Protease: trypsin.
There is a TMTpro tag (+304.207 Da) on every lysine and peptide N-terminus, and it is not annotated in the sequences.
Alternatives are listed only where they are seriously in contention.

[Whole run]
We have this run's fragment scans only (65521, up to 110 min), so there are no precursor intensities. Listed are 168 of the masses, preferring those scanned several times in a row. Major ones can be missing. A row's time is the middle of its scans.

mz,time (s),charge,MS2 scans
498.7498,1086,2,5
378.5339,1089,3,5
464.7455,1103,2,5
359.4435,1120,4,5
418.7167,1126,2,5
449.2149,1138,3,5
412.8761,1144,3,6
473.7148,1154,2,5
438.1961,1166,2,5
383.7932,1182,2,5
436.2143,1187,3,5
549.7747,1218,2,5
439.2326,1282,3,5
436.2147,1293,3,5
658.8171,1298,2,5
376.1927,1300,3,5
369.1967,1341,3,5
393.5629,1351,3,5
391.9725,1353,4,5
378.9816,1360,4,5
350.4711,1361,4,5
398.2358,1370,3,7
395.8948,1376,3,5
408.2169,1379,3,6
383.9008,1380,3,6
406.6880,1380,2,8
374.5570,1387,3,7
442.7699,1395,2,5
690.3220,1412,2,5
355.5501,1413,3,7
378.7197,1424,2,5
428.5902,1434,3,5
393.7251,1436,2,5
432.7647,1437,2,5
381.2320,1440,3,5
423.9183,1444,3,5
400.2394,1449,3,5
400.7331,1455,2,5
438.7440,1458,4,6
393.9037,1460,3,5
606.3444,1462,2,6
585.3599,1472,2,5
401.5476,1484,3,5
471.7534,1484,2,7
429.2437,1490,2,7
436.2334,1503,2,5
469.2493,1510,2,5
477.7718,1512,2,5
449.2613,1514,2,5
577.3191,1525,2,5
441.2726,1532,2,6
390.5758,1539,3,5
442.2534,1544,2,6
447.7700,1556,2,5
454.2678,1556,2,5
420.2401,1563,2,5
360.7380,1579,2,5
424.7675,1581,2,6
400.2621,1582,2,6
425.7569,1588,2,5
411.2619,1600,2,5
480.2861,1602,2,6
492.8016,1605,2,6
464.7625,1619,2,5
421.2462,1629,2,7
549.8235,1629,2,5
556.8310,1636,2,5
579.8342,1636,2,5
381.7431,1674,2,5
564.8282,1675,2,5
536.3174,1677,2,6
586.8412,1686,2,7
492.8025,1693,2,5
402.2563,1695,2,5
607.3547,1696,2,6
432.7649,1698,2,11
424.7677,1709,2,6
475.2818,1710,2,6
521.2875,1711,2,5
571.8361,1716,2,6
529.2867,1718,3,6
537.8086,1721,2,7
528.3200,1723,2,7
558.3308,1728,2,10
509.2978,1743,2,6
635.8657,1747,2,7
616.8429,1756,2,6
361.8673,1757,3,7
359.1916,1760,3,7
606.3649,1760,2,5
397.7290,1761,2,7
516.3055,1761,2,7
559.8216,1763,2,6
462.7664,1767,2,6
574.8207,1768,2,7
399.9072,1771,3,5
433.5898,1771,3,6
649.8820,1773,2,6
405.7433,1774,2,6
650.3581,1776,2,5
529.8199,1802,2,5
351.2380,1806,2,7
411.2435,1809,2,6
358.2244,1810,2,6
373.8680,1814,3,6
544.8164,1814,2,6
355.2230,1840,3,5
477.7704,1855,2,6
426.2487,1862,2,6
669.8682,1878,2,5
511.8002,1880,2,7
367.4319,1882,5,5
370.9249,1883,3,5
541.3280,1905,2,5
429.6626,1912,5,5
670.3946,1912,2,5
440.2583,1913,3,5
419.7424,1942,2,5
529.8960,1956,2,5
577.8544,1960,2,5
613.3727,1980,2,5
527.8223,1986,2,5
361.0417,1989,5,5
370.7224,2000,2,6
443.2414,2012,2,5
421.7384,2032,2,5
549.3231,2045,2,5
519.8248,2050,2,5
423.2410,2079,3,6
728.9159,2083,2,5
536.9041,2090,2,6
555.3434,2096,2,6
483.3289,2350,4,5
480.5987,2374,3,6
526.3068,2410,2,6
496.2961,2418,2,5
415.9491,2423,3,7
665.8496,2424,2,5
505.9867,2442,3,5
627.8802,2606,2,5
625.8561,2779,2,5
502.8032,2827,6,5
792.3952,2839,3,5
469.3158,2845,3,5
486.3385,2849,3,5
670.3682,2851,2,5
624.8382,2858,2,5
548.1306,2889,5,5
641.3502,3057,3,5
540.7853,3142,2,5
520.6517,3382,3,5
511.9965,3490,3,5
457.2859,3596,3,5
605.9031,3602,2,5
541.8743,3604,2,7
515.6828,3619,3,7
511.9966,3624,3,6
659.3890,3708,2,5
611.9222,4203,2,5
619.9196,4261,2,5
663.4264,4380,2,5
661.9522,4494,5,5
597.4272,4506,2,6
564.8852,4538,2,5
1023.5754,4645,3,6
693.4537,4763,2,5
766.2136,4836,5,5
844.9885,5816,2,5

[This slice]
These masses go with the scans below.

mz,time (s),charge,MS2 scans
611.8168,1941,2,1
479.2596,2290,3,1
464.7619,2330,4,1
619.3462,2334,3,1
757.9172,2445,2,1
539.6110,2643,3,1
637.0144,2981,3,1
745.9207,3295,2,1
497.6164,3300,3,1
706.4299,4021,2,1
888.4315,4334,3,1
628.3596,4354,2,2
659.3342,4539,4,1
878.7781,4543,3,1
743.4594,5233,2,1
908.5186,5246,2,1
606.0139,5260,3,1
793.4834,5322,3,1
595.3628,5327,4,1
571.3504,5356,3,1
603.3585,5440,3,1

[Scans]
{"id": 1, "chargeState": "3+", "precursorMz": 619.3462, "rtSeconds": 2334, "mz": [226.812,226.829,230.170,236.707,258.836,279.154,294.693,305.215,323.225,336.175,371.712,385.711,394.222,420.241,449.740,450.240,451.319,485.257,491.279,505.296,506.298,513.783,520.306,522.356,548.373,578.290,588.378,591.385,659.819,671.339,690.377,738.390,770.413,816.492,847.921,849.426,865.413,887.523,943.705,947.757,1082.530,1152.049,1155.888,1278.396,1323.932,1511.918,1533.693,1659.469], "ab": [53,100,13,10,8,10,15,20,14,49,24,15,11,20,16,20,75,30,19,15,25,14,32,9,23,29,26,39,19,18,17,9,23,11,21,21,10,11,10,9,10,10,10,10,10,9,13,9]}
Identified fragments:
  279.154 b2++
  294.693 y2++
  305.215 cleaved tag
  336.175 b3++
  385.711 b4++
  420.241 b1+
  449.740 b5++
  451.319 y1+
  485.257 b6++
  578.290 b8++
  588.378 y2+
  671.339 b3+
  770.413 b4+
  816.492 y4+
  887.523 y5+
First choice: DHNVQAADLHK
Assignment confidence: secure

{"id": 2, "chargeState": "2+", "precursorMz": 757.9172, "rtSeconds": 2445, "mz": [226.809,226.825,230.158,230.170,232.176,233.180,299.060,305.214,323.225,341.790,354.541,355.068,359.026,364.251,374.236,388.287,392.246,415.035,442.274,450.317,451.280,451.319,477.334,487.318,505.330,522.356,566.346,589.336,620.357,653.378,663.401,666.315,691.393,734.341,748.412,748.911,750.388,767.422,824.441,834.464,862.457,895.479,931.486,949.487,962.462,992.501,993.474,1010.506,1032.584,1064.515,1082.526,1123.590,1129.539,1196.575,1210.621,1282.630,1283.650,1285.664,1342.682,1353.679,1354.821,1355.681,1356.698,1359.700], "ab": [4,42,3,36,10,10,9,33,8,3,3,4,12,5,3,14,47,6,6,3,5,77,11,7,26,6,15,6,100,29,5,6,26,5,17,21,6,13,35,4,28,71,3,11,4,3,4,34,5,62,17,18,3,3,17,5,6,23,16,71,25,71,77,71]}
Identified fragments:
  305.214 cleaved tag
  364.251 a1+
  392.246 b1+
  451.319 y1+
  477.334 a2+
  487.318 b2-H2O+
  505.330 b2+
  566.346 y2+
  620.357 b3+
  653.378 y3+
  663.401 a4+
  691.393 b4+
  748.412 b5+
  748.911 precursor-H2O++
  750.388 y4-NH3+
  767.422 y4+
  824.441 y5+
  834.464 a6+
  862.457 b6+
  895.479 y6+
  931.486 b7-H2O+
  949.487 b7+
  992.501 y7-H2O+
  993.474 y7-NH3+
  1010.506 y7+
  1064.515 b8+
  1123.590 y8+
First choice: SIDAGNSDK
Assignment confidence: secure

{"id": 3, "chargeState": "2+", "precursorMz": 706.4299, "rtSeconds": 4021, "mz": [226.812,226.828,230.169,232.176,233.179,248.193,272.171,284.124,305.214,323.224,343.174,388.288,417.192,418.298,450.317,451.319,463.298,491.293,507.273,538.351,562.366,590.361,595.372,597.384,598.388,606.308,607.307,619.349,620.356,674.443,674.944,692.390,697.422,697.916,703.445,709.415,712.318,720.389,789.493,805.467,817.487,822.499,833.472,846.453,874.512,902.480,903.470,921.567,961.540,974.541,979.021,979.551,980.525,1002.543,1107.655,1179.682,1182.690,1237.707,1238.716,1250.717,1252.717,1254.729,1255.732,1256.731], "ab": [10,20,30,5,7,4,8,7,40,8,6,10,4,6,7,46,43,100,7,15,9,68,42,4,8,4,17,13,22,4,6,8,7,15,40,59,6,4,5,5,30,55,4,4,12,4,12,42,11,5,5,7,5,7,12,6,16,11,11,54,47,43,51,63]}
Identified fragments:
  305.214 cleaved tag
  451.319 y1+
  463.298 a1+
  491.293 b1+
  538.351 y2+
  562.366 a2+
  590.361 b2+
  595.372 y3+
  692.390 y4-NH3+
  697.422 precursor-H2O++
  697.916 precursor-NH3++
  703.445 b3+
  709.415 y4+
  789.493 a4+
  805.467 y5-NH3+
  817.487 b4+
  822.499 y5+
  874.512 b5+
  921.567 y6+
  961.540 b6+
First choice: WVLNGSK
Assignment confidence: secure
Another precursor seems to contribute: DSLPEGVYNDQFK, 3+, precursor 707.38. Ions: b2+ 507.273, y2+ 598.388, b3+ 620.356, b5+ 846.453, b6+ 903.470, b7+ 1002.543

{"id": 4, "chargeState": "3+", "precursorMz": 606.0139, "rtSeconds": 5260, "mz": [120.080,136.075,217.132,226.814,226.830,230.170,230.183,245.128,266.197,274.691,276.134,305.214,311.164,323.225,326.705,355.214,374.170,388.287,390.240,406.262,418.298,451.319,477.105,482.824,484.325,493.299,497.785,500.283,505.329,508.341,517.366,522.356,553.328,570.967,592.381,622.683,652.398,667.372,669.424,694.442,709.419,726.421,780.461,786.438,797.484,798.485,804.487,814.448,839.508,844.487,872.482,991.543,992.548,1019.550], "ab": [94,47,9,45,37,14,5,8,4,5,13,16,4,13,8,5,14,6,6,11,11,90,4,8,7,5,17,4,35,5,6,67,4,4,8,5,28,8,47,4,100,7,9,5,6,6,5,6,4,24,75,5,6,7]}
Identified fragments:
  120.080 Imm-F
  136.075 Imm-Y
  276.134 internal FQ
  305.214 cleaved tag
  326.705 y3-NH3++
  406.262 b1+
  451.319 y1+
  505.329 b2+
  522.356 y2+
  652.398 b3+
  669.424 y3+
  709.419 b4+
  780.461 y4-NH3+
  797.484 y4+
  844.487 a5+
  872.482 b5+
  1019.550 b6+
First choice: TVFGYFQFAK
Assignment confidence: secure

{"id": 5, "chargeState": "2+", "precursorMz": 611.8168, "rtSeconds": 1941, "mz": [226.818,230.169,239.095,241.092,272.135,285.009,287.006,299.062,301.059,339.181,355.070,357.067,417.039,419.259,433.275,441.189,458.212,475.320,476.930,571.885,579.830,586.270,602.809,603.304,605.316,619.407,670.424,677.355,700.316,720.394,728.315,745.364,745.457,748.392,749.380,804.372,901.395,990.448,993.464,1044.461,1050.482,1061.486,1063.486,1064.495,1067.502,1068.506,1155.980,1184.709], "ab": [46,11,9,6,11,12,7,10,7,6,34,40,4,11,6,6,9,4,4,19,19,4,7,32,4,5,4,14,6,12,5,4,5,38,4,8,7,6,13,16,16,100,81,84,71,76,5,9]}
Identified fragments:
  272.135 y2-NH3+
  419.259 b1+
  458.212 y3-NH3+
  586.270 y5-NH3+
  602.809 precursor-H2O++
  603.304 y5+
  677.355 b4+
  700.316 y6-NH3+
  720.394 a5+
  748.392 b5+
  804.372 y7+
First choice: NSNGAWNR
Assignment confidence: favoured

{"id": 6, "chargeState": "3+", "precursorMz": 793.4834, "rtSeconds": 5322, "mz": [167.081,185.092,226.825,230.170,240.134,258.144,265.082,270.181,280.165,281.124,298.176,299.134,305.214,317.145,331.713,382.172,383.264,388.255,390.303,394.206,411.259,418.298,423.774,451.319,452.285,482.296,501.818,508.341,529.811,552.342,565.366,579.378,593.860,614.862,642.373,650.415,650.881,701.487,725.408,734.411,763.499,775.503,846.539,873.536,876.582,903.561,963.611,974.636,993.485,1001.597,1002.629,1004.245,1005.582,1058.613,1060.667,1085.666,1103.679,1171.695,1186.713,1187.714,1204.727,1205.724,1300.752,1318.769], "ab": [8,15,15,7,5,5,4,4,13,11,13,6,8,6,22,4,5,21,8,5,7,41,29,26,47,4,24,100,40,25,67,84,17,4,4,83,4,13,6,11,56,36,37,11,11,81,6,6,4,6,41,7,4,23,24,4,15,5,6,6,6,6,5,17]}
Identified fragments:
  167.081 internal PS-H2O
  185.092 internal PS
  240.134 internal GVT-H2O
  258.144 internal GVT
  280.165 internal PSI-H2O
  281.124 internal NPS-H2O
  298.176 internal PSI
  299.134 internal NPS
  305.214 cleaved tag
  317.145 internal TTN
  390.303 a1+
  411.259 internal PSII
  418.298 b1+
  451.319 y1+
  482.296 internal PSIIA
  508.341 y2+
  565.366 b2+
  579.378 y3+
  650.415 y4+
  763.499 y5+
  775.503 b4+
  846.539 b5+
  876.582 y6+
  903.561 b6+
  963.611 y7+
  974.636 a7+
  1002.629 b7+
  1060.667 y8+
  1085.666 b8-H2O+
  1103.679 b8+
  1186.713 b9-H2O+
  1187.714 b9-H2O+ iso1
  1204.727 b9+
  1205.724 b9+ iso1
  1300.752 b10-H2O+
  1318.769 b10+
First choice: IFPLAGVTTNPSIIAAGK
Assignment confidence: secure

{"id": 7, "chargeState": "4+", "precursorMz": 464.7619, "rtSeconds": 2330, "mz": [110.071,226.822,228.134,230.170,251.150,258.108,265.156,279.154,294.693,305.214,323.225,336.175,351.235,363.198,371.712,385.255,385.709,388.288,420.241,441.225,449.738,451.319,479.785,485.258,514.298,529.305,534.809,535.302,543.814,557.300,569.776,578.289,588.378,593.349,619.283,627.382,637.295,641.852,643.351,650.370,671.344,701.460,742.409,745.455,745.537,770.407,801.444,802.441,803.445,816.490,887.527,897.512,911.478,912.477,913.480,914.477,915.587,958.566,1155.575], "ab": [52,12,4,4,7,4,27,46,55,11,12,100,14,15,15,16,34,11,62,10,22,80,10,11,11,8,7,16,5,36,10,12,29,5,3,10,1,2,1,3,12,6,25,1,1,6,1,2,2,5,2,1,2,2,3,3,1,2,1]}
Same neutral mass as scan 1, in a different charge state and at about the same time. Recurring here: that scan's b5++, b6++, b8++, y1+, y2+, y2++, y4+ and y5+.
Identified fragments:
  110.071 Imm-H
  228.134 internal VQ
  251.150 internal LH
  258.108 internal AAD
  279.154 b2++
  294.693 y2++
  305.214 cleaved tag
  336.175 b3++
  351.235 y3++
  385.709 b4++
  420.241 b1+
  441.225 b5-NH3++
  449.738 b5++
  451.319 y1+
  479.785 y6++
  485.258 b6++
  529.305 a2+
  534.809 y7-H2O++
  535.302 y7-NH3++
  543.814 y7++
  557.300 b2+
  569.776 b8-NH3++
  578.289 b8++
  588.378 y2+
  593.349 y8++
  641.852 y9-NH3++
  643.351 a3+
  650.370 y9++
  671.344 b3+
  701.460 y3+
  770.407 b4+
  816.490 y4+
  887.527 y5+
  958.566 y6+
  1155.575 b8+
First choice: DHNVQAADLHK
Assignment confidence: secure

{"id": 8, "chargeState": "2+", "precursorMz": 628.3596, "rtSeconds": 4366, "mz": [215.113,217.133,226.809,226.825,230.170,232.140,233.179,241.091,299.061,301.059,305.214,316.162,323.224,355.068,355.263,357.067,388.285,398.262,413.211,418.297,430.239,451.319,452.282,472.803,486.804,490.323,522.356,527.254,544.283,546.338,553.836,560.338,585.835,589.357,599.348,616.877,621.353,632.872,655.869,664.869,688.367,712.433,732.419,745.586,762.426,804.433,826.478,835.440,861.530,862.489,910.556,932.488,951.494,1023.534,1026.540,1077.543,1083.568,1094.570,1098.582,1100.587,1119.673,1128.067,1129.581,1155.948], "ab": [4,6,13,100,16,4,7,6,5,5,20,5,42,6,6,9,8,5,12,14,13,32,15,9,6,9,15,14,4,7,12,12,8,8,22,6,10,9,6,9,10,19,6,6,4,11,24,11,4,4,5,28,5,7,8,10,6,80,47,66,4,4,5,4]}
Identified fragments:
  215.113 y2-NH3+
  232.140 y2+
  305.214 cleaved tag
  316.162 y3-NH3+
  413.211 y4-NH3+
  430.239 y4+
  452.282 b1+
  527.254 y5-NH3+
  544.283 y5+
  599.348 b2+
  712.433 b3+
  804.433 y7+
  826.478 b4+
First choice: FFINPTGR
Assignment confidence: secure

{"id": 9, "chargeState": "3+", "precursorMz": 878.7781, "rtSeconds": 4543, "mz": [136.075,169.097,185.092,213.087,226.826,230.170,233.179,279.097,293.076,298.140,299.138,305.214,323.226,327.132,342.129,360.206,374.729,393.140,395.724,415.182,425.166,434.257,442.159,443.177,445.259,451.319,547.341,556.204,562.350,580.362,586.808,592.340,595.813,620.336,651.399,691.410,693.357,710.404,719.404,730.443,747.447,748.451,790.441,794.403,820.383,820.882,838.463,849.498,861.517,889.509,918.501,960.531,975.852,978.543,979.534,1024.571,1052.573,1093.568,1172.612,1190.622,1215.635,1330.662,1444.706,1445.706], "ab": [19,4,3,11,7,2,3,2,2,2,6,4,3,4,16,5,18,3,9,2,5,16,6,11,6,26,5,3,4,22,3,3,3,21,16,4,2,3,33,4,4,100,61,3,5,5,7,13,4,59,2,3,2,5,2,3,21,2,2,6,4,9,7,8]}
Identified fragments:
  136.075 Imm-Y
  169.097 internal PA
  185.092 internal PD-CO
  213.087 internal PD
  279.097 internal YD
  298.140 internal PAE
  299.138 internal YY-CO
  305.214 cleaved tag
  327.132 internal YY
  342.129 internal PDE
  374.729 y4++
  393.140 internal YDN
  434.257 b1+
  442.159 internal YYD
  443.177 internal PDET
  451.319 y1+
  556.204 internal YYDN
  562.350 y2-H2O+
  580.362 y2+
  586.808 y8-H2O++
  592.340 a2+
  595.813 y8++
  620.336 b2+
  651.399 y3+
  691.410 a3+
  719.404 b3+
  730.443 y4-H2O+
  748.451 y4+
  790.441 b4+
  849.498 y5+
  861.517 a5+
  889.509 b5+
  960.531 y6-H2O+
  978.543 y6+
  1024.571 a6+
  1052.573 b6+
  1093.568 y7+
  1172.612 y8-H2O+
  1190.622 y8+
  1215.635 b7+
  1330.662 b8+
  1444.706 b9+
  1445.706 b9+ iso1
First choice: EWVAVYYDNPDETPAEK
Assignment confidence: secure

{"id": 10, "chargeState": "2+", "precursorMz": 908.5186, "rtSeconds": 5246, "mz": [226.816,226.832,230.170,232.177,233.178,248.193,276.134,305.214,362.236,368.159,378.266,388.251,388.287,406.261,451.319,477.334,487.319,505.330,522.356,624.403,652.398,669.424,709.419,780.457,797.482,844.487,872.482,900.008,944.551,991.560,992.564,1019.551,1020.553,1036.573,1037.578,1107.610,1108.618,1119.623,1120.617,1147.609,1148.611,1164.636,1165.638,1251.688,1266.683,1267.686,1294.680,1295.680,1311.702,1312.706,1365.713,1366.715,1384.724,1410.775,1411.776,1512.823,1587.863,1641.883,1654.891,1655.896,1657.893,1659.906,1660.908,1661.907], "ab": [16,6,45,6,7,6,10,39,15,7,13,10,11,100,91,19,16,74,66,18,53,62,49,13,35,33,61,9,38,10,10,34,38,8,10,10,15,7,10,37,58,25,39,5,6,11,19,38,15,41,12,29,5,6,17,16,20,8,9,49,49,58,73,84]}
Same neutral mass as scan 4, in a different charge state and at about the same time. The peaks in common include that scan's b3+, b4+, b5+, b6+, y1+, y2+, y3+ and y4+.
Identified fragments:
  276.134 internal FQ
  305.214 cleaved tag
  368.159 internal FGY
  378.266 a1+
  406.261 b1+
  451.319 y1+
  477.334 a2+
  487.319 b2-H2O+
  505.330 b2+
  522.356 y2+
  624.403 a3+
  652.398 b3+
  669.424 y3+
  709.419 b4+
  780.457 y4-NH3+
  797.482 y4+
  844.487 a5+
  872.482 b5+
  900.008 precursor-NH3++
  944.551 y5+
  991.560 a6+
  992.564 a6+ iso1
  1019.551 b6+
  1020.553 b6+ iso1
  1107.610 y6+
  1147.609 b7+
  1164.636 y7+
  1266.683 a8+
  1294.680 b8+
  1311.702 y8+
  1365.713 b9+
  1410.775 y9+
First choice: TVFGYFQFAK
Assignment confidence: secure

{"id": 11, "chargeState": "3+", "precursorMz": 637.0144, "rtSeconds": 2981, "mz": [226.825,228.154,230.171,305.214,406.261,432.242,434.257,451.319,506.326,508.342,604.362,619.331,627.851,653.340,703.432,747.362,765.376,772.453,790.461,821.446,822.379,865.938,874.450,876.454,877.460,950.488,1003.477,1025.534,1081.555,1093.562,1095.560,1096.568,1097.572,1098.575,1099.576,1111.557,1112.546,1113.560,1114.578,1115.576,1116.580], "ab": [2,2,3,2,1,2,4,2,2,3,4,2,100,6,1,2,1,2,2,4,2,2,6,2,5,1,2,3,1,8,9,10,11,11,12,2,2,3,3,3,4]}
Identified fragments:
  305.214 cleaved tag
  604.362 b3+
  653.340 y11++
  703.432 b4+
  772.453 b5-H2O+
  790.461 b5+
  1003.477 y8-NH3+
First choice: IADVSVTTTEEQRR
Assignment confidence: uncertain

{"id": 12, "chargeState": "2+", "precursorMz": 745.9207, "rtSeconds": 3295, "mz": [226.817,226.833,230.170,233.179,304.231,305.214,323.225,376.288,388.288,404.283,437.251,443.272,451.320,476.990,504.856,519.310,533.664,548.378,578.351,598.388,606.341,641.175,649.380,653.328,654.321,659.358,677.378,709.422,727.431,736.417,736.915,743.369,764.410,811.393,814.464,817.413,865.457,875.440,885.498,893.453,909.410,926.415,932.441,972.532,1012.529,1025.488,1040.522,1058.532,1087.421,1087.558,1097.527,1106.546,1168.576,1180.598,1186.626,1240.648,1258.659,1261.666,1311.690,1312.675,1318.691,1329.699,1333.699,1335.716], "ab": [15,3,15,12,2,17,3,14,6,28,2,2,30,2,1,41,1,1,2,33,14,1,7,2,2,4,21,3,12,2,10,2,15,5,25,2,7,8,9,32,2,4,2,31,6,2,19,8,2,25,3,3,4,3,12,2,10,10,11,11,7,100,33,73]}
Identified fragments:
  305.214 cleaved tag
  376.288 a1+
  404.283 b1+
  451.320 y1+
  519.310 b2+
  578.351 a3+
  598.388 y2+
  606.341 b3+
  649.380 a4+
  677.378 b4+
  709.422 y3-H2O+
  727.431 y3+
  736.417 a5+
  736.915 precursor-H2O++
  764.410 b5+
  814.464 y4+
  865.457 a6+
  875.440 b6-H2O+
  885.498 y5+
  893.453 b6+
  972.532 y6+
  1012.529 a7+
  1040.522 b7+
  1087.558 y7+
First choice: VDSASEFK
Assignment confidence: secure

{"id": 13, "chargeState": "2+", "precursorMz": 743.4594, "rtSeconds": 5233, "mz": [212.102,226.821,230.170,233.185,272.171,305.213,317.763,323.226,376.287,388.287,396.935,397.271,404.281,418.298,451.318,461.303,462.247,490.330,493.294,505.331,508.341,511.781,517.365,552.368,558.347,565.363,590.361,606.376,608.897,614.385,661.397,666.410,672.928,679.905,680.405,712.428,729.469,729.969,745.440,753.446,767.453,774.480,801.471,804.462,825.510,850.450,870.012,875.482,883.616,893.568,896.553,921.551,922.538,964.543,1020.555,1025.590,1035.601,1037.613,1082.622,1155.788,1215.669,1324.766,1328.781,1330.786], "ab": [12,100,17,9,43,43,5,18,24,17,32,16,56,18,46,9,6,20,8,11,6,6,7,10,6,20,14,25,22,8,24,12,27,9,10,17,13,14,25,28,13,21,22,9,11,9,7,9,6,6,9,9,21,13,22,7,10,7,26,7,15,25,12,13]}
Identified fragments:
  305.213 cleaved tag
  376.287 a1+
  404.281 b1+
  451.318 y1+
  565.363 y2+
  590.361 b2+
  661.397 b3+
  712.428 y3+
  774.480 b4+
  825.510 y4+
  896.553 y5+
  921.551 b5+
  1035.601 b6+
  1082.622 y6+
First choice: VWALFNK
Assignment confidence: secure

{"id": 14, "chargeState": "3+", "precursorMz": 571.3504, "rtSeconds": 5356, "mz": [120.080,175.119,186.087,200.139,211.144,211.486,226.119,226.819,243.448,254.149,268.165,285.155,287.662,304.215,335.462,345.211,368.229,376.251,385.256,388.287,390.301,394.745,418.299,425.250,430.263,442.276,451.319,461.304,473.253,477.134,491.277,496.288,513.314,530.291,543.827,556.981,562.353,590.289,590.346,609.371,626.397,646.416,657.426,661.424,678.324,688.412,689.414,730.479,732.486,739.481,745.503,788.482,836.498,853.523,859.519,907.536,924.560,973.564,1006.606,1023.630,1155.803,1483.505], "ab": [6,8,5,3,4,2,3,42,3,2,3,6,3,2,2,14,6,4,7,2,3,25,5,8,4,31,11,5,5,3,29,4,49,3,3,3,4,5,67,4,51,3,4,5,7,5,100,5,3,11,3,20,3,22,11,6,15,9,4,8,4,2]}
Identified fragments:
  175.119 y1+
  186.087 internal AN
  211.144 internal PL
  226.119 internal AGP
  268.165 internal GPL
  285.155 internal VAN
  368.229 y3-NH3+
  376.251 b1+
  385.256 y3+
  425.250 y4-NH3+
  442.276 y4+
  491.277 b2+
  496.288 y5-NH3+
  513.314 y5+
  562.353 a3+
  590.346 b3+
  609.371 y6-NH3+
  626.397 y6+
  661.424 a4+
  689.414 b4+
  739.481 y7+
  788.482 b5+
  836.498 y8-NH3+
  853.523 y8+
  859.519 b6+
  907.536 y9-NH3+
  924.560 y9+
  973.564 b7+
  1006.606 y10-NH3+
  1023.630 y10+
First choice: ADVVVANILAGPLR
Assignment confidence: secure

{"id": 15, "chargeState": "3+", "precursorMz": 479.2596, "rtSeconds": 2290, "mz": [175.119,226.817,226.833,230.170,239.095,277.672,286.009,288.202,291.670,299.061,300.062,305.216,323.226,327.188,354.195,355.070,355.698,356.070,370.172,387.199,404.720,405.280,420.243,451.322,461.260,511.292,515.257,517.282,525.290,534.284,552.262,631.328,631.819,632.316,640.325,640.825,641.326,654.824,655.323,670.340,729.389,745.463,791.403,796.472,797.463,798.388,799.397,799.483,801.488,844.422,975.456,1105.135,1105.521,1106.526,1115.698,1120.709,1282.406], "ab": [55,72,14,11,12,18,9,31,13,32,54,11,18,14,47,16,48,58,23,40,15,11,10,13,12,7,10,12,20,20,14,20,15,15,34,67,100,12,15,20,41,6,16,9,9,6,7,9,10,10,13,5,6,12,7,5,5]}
Identified fragments:
  175.119 y1+
  305.216 cleaved tag
  354.195 b3++
  370.172 y3-NH3+
  387.199 y3+
  404.720 b4++
  461.260 b5++
  515.257 y4+
  525.290 b6++
  631.328 b8++
  729.389 y6+
  791.403 b4-NH3+
  844.422 y7+
  975.456 y8+
First choice: RMDTLQPDR
Assignment confidence: secure

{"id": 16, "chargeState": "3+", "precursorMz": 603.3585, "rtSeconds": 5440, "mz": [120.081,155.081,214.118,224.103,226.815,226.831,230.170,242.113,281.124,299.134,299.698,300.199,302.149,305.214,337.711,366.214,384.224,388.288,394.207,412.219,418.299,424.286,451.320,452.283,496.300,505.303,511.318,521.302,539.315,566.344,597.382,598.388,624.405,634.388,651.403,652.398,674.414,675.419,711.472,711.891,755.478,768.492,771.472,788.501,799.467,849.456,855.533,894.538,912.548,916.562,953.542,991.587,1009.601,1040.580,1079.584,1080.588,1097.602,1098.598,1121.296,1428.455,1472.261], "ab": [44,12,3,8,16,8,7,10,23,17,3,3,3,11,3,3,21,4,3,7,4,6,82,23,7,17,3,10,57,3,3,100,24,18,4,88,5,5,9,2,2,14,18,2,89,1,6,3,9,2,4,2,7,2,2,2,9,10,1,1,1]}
Identified fragments:
  120.081 Imm-F
  155.081 internal PG
  224.103 internal PGS-H2O
  242.113 internal PGS
  299.134 internal PGSG
  299.698 y2++
  302.149 internal FPG
  305.214 cleaved tag
  412.219 internal PGSGL
  424.286 a1+
  451.320 y1+
  452.283 b1+
  496.300 y7-H2O++
  505.303 y7++
  511.318 a2+
  521.302 b2-H2O+
  539.315 b2+
  598.388 y2+
  624.405 a3+
  634.388 b3-H2O+
  652.398 b3+
  711.472 y3+
  768.492 y4+
  771.472 a4+
  799.467 b4+
  855.533 y5+
  894.538 y6-H2O+
  912.548 y6+
  953.542 b6+
  991.587 y7-H2O+
  1009.601 y7+
  1040.580 b7+
  1079.584 b8-H2O+
  1080.588 b8-H2O+ iso1
  1097.602 b8+
  1098.598 b8+ iso1
First choice: FSIFPGSGLFK
Assignment confidence: secure

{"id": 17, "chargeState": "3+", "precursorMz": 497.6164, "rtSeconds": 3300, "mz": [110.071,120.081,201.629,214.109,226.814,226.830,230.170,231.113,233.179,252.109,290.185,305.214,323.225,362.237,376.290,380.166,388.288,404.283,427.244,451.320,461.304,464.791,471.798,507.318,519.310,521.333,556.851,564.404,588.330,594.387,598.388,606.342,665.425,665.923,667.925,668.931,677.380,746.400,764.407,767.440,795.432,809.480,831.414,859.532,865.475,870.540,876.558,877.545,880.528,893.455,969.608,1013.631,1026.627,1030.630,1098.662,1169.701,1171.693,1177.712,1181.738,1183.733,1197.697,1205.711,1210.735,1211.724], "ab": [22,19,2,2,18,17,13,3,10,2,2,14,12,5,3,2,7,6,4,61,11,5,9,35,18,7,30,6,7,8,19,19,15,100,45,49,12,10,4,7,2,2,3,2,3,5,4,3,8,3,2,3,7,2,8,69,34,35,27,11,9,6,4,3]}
The same neutral mass as scan 12, at another charge and at about the same time. The peaks in common include scan 12's b1+, b2+, b3+, b4+, b5+, b6+, y1+ and y2+.
Identified fragments:
  120.081 Imm-F
  305.214 cleaved tag
  376.290 a1+
  404.283 b1+
  451.320 y1+
  519.310 b2+
  588.330 b3-H2O+
  598.388 y2+
  606.342 b3+
  677.380 b4+
  746.400 b5-H2O+
  764.407 b5+
  893.455 b6+
First choice: VDSASEFK
Assignment confidence: secure

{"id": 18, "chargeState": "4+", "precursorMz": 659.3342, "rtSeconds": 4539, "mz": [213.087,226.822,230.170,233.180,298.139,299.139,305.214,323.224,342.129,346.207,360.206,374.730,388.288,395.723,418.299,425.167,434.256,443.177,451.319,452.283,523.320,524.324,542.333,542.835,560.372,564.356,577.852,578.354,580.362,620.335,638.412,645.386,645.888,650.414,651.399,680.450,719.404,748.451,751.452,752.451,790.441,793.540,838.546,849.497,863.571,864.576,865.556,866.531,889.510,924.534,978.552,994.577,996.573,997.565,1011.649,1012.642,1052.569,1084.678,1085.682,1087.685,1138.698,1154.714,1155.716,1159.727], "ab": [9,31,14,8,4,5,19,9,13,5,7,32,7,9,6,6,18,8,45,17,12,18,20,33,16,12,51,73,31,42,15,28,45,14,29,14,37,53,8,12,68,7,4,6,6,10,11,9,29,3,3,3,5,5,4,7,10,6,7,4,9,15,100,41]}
The same neutral mass as scan 9, in a different charge state and at about the same time. Recurring here: that scan's b5+, b6+, y1+, y2+, y3+, y4+, y4++ and y5+.
Identified fragments:
  298.139 internal PAE
  305.214 cleaved tag
  342.129 internal PDE
  374.730 y4++
  434.256 b1+
  443.177 internal PDET
  451.319 y1+
  580.362 y2+
  620.335 b2+
  651.399 y3+
  719.404 b3+
  748.451 y4+
  790.441 b4+
  849.497 y5+
  889.510 b5+
  1052.569 b6+
First choice: EWVAVYYDNPDETPAEK
Assignment confidence: secure

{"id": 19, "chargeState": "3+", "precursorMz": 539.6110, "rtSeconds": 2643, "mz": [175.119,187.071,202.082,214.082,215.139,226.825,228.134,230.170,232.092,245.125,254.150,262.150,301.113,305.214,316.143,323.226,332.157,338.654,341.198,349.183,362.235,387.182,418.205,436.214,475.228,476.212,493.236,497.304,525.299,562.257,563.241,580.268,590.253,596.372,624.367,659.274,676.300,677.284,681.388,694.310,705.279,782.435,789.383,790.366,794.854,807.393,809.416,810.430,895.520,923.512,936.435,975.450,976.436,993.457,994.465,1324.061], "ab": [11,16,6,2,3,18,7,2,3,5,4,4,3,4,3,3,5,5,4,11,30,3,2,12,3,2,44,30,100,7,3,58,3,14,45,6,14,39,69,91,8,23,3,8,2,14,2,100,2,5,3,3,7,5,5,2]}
Identified fragments:
  175.119 y1+
  187.071 internal GE
  202.082 internal NS
  214.082 internal SGS-H2O
  228.134 internal IN
  232.092 internal SGS
  245.125 y2-NH3+
  262.150 y2+
  305.214 cleaved tag
  332.157 y3-NH3+
  338.654 y7-H2O++
  349.183 y3+
  362.235 b1+
  418.205 y4-H2O+
  436.214 y4+
  475.228 y5-H2O+
  476.212 y5-NH3+
  493.236 y5+
  497.304 a2+
  525.299 b2+
  562.257 y6-H2O+
  563.241 y6-NH3+
  580.268 y6+
  596.372 a3+
  624.367 b3+
  676.300 y7-H2O+
  677.284 y7-NH3+
  681.388 b4+
  694.310 y7+
  782.435 a5+
  789.383 y8-H2O+
  790.366 y8-NH3+
  807.393 y8+
  810.430 b5+
  895.520 a6+
  923.512 b6+
  936.435 y9+
  975.450 y10-H2O+
  976.436 y10-NH3+
  993.457 y10+
  994.465 y10+ iso1
First choice: GYVGEINSGSSSR
Assignment confidence: secure

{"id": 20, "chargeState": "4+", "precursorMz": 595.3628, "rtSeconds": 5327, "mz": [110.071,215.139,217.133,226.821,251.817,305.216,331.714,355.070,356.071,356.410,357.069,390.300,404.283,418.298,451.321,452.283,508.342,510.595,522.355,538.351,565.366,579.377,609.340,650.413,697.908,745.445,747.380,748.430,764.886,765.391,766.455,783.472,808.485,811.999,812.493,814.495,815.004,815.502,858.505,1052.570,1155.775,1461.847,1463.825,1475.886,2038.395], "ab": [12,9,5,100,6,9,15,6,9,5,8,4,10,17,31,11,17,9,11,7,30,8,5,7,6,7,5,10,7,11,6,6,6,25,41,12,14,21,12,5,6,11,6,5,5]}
The same neutral mass as scan 6, in a different charge state and at about the same time. Shared peaks include scan 6's b1+, b2+, y1+, y2+, y3+ and y4+.
Identified fragments:
  305.216 cleaved tag
  390.300 a1+
  418.298 b1+
  451.321 y1+
  508.342 y2+
  565.366 b2+
  579.377 y3+
  650.413 y4+
  1475.886 y12+
First choice: IFPLAGVTTNPSIIAAGK
Assignment confidence: probable

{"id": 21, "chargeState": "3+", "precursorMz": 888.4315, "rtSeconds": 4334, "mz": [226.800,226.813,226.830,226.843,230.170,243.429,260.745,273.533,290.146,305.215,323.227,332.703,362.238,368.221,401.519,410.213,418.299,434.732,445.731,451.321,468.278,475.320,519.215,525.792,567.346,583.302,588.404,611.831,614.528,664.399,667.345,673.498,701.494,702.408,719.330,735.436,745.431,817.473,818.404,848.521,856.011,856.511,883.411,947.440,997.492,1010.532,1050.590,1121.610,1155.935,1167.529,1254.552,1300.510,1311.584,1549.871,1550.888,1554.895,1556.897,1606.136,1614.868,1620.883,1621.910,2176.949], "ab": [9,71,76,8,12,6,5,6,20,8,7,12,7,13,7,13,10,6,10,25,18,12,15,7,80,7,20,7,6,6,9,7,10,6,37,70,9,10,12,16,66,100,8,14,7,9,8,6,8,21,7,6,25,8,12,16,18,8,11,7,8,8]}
Identified fragments:
  290.146 y2+
  305.215 cleaved tag
  468.278 b1+
  519.215 y4+
  567.346 b2+
  664.399 b3+
  719.330 y6+
  735.436 b4+
  818.404 y7+
  848.521 b5+
  947.440 y8+
  1050.590 b7+
  1121.610 b8+
  1167.529 y10+
  1254.552 y11+
  1311.584 y12+
First choice: YVPALSDATEGSGYEVSINDDR isolated at M+1
Assignment confidence: secure

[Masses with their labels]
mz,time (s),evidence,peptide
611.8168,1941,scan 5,NSNGAWNR (uncertain)
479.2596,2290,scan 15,RMDTLQPDR
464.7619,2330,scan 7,DHNVQAADLHK
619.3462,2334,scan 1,DHNVQAADLHK
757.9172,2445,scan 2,SIDAGNSDK
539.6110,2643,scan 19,GYVGEINSGSSSR
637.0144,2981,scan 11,IADVSVTTTEEQRR (uncertain)
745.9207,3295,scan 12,VDSASEFK
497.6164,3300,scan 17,VDSASEFK
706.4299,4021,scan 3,WVLNGSK
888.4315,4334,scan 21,YVPALSDATEGSGYEVSINDDR isolated at M+1
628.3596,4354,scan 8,FFINPTGR
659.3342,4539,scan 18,EWVAVYYDNPDETPAEK
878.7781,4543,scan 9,EWVAVYYDNPDETPAEK
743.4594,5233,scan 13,VWALFNK
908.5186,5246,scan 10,TVFGYFQFAK
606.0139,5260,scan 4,TVFGYFQFAK
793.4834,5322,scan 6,IFPLAGVTTNPSIIAAGK
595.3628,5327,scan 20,IFPLAGVTTNPSIIAAGK
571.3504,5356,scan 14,ADVVVANILAGPLR
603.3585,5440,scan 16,FSIFPGSGLFK